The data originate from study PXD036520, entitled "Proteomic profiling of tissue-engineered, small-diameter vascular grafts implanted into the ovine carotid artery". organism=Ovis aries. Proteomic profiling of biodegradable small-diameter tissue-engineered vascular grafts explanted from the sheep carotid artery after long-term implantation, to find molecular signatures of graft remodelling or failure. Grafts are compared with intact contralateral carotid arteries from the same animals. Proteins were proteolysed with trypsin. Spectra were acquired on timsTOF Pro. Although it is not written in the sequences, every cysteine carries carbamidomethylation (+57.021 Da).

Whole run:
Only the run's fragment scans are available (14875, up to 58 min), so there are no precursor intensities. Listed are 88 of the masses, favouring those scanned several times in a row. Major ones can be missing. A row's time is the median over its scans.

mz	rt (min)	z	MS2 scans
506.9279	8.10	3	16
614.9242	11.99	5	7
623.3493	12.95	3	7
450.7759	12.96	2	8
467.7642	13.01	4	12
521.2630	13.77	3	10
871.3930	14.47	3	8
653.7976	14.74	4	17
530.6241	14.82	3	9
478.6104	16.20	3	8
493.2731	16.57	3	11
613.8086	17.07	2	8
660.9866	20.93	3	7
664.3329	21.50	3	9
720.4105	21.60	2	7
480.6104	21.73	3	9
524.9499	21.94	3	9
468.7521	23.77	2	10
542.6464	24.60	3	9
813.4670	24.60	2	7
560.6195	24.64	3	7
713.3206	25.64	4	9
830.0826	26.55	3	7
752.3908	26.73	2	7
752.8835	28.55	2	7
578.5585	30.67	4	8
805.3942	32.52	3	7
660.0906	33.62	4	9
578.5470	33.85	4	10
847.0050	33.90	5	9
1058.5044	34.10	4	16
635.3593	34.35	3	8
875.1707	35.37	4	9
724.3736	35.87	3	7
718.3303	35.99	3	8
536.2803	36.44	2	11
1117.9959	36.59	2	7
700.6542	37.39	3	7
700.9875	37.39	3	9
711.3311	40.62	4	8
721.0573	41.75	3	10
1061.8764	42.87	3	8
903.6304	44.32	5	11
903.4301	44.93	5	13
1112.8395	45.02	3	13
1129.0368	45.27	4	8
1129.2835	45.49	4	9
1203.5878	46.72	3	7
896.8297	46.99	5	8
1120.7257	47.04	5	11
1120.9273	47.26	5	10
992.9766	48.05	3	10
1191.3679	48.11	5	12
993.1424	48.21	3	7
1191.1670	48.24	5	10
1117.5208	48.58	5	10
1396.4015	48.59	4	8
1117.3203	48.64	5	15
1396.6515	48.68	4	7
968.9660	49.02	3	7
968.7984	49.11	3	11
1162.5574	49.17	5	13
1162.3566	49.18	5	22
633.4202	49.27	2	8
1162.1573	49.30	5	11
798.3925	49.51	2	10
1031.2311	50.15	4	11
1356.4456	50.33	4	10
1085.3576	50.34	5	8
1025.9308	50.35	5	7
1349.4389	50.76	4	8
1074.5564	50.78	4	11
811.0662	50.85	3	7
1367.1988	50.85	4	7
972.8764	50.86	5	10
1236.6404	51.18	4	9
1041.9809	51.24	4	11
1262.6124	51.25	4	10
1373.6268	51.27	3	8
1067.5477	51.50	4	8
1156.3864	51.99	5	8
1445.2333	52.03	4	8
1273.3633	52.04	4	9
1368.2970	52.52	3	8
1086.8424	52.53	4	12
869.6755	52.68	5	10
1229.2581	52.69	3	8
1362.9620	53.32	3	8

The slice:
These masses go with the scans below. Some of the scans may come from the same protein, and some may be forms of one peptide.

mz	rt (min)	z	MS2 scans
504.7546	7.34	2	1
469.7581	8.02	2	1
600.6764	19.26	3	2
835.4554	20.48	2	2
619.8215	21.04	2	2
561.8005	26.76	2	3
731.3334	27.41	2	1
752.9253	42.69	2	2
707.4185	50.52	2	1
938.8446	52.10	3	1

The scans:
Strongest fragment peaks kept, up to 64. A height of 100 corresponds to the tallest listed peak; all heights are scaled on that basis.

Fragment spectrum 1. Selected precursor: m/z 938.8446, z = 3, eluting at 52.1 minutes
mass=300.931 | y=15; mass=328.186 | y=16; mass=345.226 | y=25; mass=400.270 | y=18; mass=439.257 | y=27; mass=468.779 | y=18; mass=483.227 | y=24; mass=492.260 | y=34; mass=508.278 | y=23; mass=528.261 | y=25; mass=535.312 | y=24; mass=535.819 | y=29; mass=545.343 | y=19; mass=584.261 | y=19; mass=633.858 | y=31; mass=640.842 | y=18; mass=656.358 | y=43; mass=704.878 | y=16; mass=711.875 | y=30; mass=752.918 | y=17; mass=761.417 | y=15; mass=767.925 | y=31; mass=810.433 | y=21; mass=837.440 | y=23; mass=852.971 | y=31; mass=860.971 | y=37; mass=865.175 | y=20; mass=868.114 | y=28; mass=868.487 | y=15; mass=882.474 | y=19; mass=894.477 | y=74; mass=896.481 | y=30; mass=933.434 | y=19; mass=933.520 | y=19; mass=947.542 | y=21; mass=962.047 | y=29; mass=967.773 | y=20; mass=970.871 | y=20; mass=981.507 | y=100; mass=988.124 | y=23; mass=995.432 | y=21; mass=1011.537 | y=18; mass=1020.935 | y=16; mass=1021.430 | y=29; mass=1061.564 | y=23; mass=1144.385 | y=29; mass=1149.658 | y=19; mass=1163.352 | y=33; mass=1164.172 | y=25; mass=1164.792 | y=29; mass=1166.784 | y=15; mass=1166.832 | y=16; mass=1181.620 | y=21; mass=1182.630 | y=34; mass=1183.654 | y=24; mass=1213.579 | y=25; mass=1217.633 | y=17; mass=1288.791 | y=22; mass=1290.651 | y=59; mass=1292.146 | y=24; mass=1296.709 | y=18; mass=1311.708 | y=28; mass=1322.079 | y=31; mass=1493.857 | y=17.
Fragment annotation: 345.226 is y3+ +IGR, 545.343 is y5+ +SI, 837.440 is y7+ +EY, 894.477 is y8+ +G, 981.507 is y9+ +S, 1181.620 is y11+ +SL, 752.918 is y14++ +PLI, 810.433 is y15++ +D, 868.487 is b9+, 492.260 is b10++ +D, 860.971 is b17++, 1311.708 is b26-H2O++, 328.186 is int(IVD), 439.257 is int(DPLI)
Candidate sequences:
1) ADKNGVAIVDIVDPLISLSGEYSIIGR	probable, 90%

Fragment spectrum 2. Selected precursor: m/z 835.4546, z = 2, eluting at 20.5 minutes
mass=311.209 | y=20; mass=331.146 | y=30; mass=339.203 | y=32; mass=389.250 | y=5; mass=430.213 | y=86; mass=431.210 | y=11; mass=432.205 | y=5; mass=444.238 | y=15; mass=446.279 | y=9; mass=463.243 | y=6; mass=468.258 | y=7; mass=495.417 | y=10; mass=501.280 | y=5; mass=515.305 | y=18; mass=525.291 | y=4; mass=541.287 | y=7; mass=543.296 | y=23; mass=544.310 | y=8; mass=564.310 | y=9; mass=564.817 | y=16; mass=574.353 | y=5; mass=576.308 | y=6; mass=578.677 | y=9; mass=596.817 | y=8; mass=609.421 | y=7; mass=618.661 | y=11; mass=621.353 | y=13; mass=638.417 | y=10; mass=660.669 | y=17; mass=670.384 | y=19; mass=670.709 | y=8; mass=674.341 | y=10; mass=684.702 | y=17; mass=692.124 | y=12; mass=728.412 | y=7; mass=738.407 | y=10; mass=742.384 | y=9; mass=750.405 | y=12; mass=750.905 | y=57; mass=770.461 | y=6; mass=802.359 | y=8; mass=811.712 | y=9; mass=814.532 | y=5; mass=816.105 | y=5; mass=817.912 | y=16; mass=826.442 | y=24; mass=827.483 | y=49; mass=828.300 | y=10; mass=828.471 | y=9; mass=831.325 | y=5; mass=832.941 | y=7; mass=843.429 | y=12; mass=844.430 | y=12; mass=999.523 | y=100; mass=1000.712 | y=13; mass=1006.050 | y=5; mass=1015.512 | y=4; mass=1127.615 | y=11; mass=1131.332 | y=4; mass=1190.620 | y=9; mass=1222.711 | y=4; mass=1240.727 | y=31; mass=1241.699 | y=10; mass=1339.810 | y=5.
Fragment annotation: 389.250 is y3+ +TIR, 446.279 is y4+ +G, 770.461 is y7+ +PVQ, 827.483 is y8+ +G, 999.523 is y10+ +GD, 1127.615 is y11+ +K, 564.310 is y11++, 670.384 is y13++ +VL, 750.405 is y14++ +C, 331.146 is b3+ +AVC, 430.213 is b4+ +V, 543.296 is b5+ +L, 728.412 is b7+ +KG, 843.429 is b8+ +D, 463.243 is y9-NH3++, 1222.711 is y12-H2O+, 525.291 is b5-H2O+, 515.305 is a5+, 826.442 is prec-H2O++, 844.430 is b8+ isotope
Candidate sequences:
1) AVCVLKGDGPVQGTIR	secure, 99%

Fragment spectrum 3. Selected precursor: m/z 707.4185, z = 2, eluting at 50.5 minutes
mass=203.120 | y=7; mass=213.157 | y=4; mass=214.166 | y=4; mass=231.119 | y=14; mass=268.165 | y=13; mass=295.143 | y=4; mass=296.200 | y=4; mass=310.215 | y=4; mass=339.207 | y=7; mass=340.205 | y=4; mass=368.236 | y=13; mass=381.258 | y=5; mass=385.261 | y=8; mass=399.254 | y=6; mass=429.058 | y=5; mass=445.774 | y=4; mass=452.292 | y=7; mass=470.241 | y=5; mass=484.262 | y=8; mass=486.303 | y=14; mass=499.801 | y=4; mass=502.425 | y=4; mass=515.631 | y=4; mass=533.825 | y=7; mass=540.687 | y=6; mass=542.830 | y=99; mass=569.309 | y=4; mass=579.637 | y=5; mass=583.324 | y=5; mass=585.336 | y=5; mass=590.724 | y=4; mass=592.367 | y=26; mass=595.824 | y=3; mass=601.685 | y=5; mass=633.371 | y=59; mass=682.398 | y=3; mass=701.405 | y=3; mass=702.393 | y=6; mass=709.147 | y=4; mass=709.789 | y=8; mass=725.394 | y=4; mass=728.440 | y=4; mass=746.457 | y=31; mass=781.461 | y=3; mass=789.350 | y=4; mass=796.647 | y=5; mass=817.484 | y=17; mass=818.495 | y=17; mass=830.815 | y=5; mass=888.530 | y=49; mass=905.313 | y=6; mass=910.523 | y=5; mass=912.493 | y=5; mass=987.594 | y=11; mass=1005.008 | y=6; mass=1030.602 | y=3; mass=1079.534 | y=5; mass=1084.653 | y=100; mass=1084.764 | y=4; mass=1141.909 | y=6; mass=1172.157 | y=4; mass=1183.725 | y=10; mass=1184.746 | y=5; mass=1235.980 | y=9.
Fragment annotation: 385.261 is y3+ +PLR, 486.303 is y4+ +T, 633.371 is y5+ +F, 746.457 is y6+ +L, 817.484 is y7+ +A, 888.530 is y8+ +A, 987.594 is y9+ +V, 1084.653 is y10+ +P, 542.830 is y10++, 1183.725 is y11+ +V, 592.367 is y11++, 231.119 is b2+ +MV, 781.461 is b8+, 368.236 is y3-NH3+, 728.440 is y6-H2O+, 533.825 is y10-H2O++, 910.523 is b9-H2O+, 203.120 is a2+, 268.165 is int(PVA), 296.200 is int(VVP)
Candidate sequences:
1) MVVPVAALFTPLR	secure, 99%

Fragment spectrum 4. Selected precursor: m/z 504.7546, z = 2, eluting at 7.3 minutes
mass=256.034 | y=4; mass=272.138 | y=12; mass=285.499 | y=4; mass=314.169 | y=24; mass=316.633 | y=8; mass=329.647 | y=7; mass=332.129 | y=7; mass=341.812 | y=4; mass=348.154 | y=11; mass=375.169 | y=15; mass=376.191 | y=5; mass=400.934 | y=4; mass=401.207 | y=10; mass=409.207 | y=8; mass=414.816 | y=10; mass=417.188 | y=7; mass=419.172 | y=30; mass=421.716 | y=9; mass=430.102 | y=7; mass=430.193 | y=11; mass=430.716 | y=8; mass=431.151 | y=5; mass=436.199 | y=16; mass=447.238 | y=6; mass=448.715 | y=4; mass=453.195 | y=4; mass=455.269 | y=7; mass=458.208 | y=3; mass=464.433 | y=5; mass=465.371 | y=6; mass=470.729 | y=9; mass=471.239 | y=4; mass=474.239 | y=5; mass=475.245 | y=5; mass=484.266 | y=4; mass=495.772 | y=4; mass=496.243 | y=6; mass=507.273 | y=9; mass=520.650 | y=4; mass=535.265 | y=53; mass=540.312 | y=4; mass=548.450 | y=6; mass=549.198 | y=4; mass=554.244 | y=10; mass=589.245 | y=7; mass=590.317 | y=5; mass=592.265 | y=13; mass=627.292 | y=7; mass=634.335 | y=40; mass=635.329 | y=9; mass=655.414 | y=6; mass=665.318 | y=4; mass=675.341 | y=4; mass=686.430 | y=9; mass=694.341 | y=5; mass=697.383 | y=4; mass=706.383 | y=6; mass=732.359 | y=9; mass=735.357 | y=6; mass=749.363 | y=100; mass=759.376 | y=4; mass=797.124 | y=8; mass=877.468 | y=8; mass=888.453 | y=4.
Fragment annotation: 436.199 is y3+ +CTR, 535.265 is y4+ +V, 634.335 is y5+ +V, 749.363 is y6+ +D, 375.169 is b3+ +MKD, 474.239 is b4+ +V, 419.172 is y3-NH3+, 430.716 is y7-NH3++, 496.243 is prec-NH3++
Candidate sequences:
1) MKDVVCTR	secure, 99%

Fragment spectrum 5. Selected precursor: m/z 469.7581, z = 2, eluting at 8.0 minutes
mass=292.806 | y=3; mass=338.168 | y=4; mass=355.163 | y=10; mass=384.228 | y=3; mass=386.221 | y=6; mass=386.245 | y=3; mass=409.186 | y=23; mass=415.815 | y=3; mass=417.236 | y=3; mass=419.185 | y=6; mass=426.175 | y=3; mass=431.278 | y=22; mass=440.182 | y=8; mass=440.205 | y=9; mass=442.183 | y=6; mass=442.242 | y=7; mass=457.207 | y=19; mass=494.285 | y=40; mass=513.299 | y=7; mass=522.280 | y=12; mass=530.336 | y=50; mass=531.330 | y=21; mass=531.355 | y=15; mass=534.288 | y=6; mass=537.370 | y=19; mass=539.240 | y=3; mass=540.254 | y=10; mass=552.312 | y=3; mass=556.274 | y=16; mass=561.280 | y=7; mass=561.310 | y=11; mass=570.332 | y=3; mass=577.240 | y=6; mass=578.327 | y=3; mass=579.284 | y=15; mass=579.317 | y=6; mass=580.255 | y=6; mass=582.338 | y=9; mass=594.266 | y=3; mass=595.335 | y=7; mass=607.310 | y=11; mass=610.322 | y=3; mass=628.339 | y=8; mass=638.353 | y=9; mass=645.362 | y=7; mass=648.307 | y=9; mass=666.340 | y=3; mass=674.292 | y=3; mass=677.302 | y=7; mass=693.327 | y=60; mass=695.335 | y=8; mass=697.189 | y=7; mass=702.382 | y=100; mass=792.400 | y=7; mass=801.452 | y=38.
Fragment annotation: 530.336 is y5+, 645.362 is y6+ +D, 702.382 is y7+ +G, 801.452 is y8+ +V, 409.186 is b4+, 522.280 is b5+ +L, 579.284 is b6+ +G, 693.327 is b7+ +N, 792.400 is b8+ +V, 513.299 is y5-NH3+, 628.339 is y6-NH3+, 561.280 is b6-H2O+, 338.168 is b7-H2O++, 384.228 is int(LGNV)
Candidate sequences:
1) HVGDLGNVK	secure, 99%

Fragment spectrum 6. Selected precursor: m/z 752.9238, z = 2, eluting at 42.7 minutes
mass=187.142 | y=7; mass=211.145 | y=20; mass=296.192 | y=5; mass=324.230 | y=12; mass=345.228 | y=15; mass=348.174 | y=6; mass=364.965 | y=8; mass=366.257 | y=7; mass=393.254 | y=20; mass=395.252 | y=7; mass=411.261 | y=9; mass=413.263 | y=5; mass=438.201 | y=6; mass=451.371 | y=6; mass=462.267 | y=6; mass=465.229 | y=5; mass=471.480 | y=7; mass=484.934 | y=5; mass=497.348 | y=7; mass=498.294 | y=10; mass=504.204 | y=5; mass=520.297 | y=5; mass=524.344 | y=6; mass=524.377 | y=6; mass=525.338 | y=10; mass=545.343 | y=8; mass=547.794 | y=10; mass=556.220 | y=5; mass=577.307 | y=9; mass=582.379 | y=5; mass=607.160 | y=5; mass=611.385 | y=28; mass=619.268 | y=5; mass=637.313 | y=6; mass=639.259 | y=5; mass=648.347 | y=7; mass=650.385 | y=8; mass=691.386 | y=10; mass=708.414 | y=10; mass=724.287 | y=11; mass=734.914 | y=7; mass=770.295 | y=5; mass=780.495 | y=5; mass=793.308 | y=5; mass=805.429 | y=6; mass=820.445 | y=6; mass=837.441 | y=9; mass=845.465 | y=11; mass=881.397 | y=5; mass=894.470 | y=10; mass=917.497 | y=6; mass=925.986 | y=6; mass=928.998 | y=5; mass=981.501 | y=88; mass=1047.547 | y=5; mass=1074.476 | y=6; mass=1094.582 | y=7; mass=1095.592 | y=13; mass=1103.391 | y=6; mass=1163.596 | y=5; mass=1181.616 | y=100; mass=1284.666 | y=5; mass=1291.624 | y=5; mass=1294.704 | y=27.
Relative to scan 1, the neutral mass is about 1309.68 Da lighter. The peaks in common include scan 1's y3+, y5+, y7+, y8+, y9+ and y11+.
Fragment annotation: 345.228 is y3+ +IGR, 545.343 is y5+ +SI, 708.414 is y6+ +Y, 837.441 is y7+ +E, 894.470 is y8+ +G, 981.501 is y9+ +S, 1094.582 is y10+ +L, 547.794 is y10++, 1181.616 is y11+ +S, 1294.704 is y12+ +I, 211.145 is b2+ +PL, 324.230 is b3+ +I, 411.261 is b4+ +S, 524.344 is b5+ +L, 611.385 is b6+ +S, 1047.547 is b10+, 691.386 is y6-NH3+, 1163.596 is y11-H2O+, 393.254 is b4-H2O+, 650.385 is b7-H2O+
Candidate sequences:
1) PLISLSGEYSIIGR	secure, 99%

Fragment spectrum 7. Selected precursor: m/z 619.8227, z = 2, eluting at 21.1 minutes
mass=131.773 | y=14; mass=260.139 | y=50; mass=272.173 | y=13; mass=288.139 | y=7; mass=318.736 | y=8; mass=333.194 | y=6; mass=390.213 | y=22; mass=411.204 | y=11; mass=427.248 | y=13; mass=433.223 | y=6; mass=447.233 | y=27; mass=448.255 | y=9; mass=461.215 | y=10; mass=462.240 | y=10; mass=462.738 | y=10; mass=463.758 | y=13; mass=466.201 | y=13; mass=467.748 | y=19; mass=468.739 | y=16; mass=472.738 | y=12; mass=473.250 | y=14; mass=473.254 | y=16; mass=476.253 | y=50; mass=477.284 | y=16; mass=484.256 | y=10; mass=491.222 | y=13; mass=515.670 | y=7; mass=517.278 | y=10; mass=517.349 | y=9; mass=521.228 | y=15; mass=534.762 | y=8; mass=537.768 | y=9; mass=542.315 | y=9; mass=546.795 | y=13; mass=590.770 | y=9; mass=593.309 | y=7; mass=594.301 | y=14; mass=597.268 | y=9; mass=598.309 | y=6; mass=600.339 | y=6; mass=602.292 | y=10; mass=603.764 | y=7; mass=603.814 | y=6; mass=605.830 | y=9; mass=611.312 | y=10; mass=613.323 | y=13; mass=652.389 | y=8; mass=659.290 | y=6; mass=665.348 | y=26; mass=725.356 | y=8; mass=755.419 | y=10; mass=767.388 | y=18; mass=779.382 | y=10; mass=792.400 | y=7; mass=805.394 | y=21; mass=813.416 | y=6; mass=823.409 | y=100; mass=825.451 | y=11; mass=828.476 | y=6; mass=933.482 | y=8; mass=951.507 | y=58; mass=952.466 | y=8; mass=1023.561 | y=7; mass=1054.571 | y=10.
Fragment annotation: 333.194 is y2+ +WK, 390.213 is y3+ +G, 447.233 is y4+ +G, 594.301 is y5+ +F, 665.348 is y6+ +A, 823.409 is y8+ +GT, 951.507 is y9+ +K, 476.253 is y9++, 288.139 is b2+ +TW, 473.250 is b4+ +KG, 792.400 is b7+ +TAF, 805.394 is y8-H2O+, 933.482 is y9-H2O+, 467.748 is y9-NH3++, 537.768 is b10-H2O++, 260.139 is a2+, 611.312 is prec-NH3++
Candidate sequences:
1) TWKGTAFGGWK	secure, 99%

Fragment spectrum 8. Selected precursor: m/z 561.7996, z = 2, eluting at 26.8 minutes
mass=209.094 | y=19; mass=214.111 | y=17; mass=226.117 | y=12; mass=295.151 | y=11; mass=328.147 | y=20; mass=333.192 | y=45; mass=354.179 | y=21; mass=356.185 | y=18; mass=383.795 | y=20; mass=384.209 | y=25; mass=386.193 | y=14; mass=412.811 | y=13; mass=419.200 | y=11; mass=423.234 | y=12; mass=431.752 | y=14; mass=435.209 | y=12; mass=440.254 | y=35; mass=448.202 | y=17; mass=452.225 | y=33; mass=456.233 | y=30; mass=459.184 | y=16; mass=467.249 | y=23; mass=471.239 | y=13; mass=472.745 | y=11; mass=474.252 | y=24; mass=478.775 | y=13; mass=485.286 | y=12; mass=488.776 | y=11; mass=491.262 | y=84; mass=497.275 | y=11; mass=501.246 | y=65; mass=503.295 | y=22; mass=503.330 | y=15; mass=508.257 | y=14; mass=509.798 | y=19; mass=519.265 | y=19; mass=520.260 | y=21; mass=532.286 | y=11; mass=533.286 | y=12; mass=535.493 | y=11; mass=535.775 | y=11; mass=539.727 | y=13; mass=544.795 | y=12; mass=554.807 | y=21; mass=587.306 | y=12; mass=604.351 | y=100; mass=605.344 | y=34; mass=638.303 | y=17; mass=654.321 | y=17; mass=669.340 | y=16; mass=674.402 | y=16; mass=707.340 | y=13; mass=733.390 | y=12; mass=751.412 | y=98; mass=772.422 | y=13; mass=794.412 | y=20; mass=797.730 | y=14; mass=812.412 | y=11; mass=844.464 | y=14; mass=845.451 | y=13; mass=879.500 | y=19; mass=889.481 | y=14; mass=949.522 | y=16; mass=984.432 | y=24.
Fragment annotation: 333.192 is y2+ +WK, 491.262 is y4+ +GT, 604.351 is y5+ +L, 751.412 is y6+ +F, 879.500 is y7+ +K, 440.254 is y7++, 497.275 is y8++ +N, 519.265 is b4+, 733.390 is y6-H2O+, 431.752 is y7-NH3++, 354.179 is b3-H2O+, 501.246 is b4-H2O+, 503.295 is int(NKFL)
Candidate sequences:
1) [+42.0106]-SNKFLGTWK	secure, 99%

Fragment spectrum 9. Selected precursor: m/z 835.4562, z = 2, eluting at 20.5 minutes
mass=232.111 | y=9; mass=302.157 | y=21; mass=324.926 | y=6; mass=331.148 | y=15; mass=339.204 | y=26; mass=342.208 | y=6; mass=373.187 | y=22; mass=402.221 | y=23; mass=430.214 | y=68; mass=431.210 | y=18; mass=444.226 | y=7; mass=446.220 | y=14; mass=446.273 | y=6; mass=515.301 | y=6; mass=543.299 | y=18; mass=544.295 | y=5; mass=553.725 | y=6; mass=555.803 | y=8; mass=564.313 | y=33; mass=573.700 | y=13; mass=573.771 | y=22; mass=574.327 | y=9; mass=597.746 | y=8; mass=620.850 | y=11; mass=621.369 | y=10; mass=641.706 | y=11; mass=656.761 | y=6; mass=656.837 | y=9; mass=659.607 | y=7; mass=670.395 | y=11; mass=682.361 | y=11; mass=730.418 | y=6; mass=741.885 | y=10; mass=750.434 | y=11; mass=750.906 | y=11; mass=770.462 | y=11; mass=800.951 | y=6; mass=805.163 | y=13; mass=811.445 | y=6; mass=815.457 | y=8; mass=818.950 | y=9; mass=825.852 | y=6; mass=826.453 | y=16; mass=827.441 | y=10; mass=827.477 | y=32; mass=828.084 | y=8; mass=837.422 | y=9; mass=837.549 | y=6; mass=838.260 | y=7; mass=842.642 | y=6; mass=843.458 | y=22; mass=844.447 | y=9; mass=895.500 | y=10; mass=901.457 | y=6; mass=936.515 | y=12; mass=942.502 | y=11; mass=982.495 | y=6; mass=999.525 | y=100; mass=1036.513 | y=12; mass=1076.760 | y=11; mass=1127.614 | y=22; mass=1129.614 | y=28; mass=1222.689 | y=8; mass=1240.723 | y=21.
The same precursor as scan 2 and at about the same time. The peaks in common include that scan's b5+, y4+, y7+, y8+, y10+, y11+, y11++ and y13++.
Fragment annotation: 446.273 is y4+, 574.327 is y5+ +Q, 770.462 is y7+ +PV, 827.477 is y8+ +G, 942.502 is y9+ +D, 999.525 is y10+ +G, 1127.614 is y11+ +K, 564.313 is y11++, 1240.723 is y12+ +L, 620.850 is y12++, 670.395 is y13++ +V, 331.148 is b3+ +AVC, 430.214 is b4+ +V, 543.299 is b5+ +L, 982.495 is y10-NH3+, 555.803 is y11-NH3++, 1222.689 is y12-H2O+, 741.885 is y14-NH3++, 402.221 is a4+, 515.301 is a5+, 826.453 is prec-H2O++
Candidate sequences:
1) AVCVLKGDGPVQGTIR	secure, 99%

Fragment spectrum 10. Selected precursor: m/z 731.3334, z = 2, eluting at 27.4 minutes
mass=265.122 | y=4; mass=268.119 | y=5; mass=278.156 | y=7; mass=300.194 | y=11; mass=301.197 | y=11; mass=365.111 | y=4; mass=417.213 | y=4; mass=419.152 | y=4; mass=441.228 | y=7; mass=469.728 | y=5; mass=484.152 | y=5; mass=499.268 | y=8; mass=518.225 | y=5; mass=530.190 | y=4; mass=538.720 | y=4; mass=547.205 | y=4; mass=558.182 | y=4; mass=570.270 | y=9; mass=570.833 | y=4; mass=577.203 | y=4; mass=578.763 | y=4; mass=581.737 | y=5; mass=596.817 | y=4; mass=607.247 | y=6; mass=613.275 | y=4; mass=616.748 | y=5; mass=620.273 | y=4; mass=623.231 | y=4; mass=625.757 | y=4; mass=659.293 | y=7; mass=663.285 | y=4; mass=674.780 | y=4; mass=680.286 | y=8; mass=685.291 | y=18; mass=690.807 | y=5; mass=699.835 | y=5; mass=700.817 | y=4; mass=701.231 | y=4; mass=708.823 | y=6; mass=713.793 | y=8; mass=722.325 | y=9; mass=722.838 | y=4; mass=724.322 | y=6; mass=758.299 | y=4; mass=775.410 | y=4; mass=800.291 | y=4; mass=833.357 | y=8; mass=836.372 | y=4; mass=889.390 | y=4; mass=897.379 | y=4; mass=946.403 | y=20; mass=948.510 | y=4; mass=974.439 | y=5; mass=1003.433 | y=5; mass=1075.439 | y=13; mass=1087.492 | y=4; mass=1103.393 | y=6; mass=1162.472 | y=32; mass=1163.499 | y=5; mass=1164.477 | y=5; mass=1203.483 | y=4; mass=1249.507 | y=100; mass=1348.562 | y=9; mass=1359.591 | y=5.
Fragment annotation: 278.156 is y2+ +MK, 570.270 is y4+ +EY, 685.291 is y5+ +D, 946.403 is y7+ +NF, 1075.439 is y8+ +E, 1162.472 is y9+ +S, 581.737 is y9++, 1249.507 is y10+ +S, 1348.562 is y11+ +V, 674.780 is y11++, 300.194 is b3+ +LVS, 616.748 is y10-NH3++, 613.275 is b6-NH3+, 1003.433 is b9-H2O+, 722.325 is prec-H2O++
Candidate sequences:
1) LVSSENFDEYMK	secure, 99%

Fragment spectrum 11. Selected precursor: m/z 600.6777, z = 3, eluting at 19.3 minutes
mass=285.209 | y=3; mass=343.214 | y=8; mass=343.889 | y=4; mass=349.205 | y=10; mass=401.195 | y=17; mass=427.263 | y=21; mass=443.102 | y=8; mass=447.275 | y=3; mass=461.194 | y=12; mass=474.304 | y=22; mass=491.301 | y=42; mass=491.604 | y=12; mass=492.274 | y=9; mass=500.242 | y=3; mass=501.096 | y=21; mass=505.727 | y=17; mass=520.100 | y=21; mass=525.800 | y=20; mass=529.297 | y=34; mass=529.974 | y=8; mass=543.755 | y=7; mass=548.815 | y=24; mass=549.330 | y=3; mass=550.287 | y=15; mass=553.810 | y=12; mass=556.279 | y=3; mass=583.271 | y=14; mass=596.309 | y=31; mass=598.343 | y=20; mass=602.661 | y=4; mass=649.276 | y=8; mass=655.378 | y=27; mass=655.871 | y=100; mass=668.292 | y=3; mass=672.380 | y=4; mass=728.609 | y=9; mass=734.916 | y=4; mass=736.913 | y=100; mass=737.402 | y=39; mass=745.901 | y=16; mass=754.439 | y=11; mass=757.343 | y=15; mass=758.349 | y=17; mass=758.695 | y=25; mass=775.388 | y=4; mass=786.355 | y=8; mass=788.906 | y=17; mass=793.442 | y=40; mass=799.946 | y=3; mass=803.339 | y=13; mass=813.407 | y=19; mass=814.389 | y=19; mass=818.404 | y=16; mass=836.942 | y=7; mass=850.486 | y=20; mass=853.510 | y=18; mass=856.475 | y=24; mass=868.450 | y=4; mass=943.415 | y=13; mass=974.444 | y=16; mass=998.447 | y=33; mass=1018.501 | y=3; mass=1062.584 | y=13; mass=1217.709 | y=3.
Fragment annotation: 343.214 is y3+ +PAR, 349.205 is y7++, 853.510 is y8+ +R, 427.263 is y8++, 491.301 is y9++ +K, 548.815 is y10++ +N[+0.9840], 598.343 is y11++ +V, 655.378 is y12++ +N, 736.913 is y13++ +Y, 491.604 is y13+++, 793.442 is y14++ +I
Candidate sequences:
1) TLIYNVN[+0.9840]KRPSGIPAR	secure, 98%

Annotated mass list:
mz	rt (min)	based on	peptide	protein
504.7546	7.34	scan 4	MKDVVCTR	PMP2
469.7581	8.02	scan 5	HVGDLGNVK	SOD1
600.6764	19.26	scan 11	TLIYNVN[+0.9840]KRPSGIPAR	Ig-like domain-containing protein (A0A836CVC6)
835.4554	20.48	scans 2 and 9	AVCVLKGDGPVQGTIR	SOD1
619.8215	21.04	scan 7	TWKGTAFGGWK	Alcohol dehydrogenase class-3 (A0A836D4G2)
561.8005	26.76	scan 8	[+42.0106]-SNKFLGTWK	PMP2
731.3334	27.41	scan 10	LVSSENFDEYMK	PMP2
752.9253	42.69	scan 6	PLISLSGEYSIIGR	SOD1
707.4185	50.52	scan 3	MVVPVAALFTPLR	SEC23A
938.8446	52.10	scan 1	ADKNGVAIVDIVDPLISLSGEYSIIGR	SOD1

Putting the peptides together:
- Scans 1, 2, 5, 6 and 9: 4 peptides of Superoxide dismutase [Cu-Zn] (SOD1, P09670). These scans cover residues 5-20 and 79-114 of its 152 residues.
- Scans 4, 8 and 10: 3 peptides of Peripheral myelin protein 2 (PMP2, A0AC11C017). These scans cover residues 2-22 and 120-127 of its 132 residues.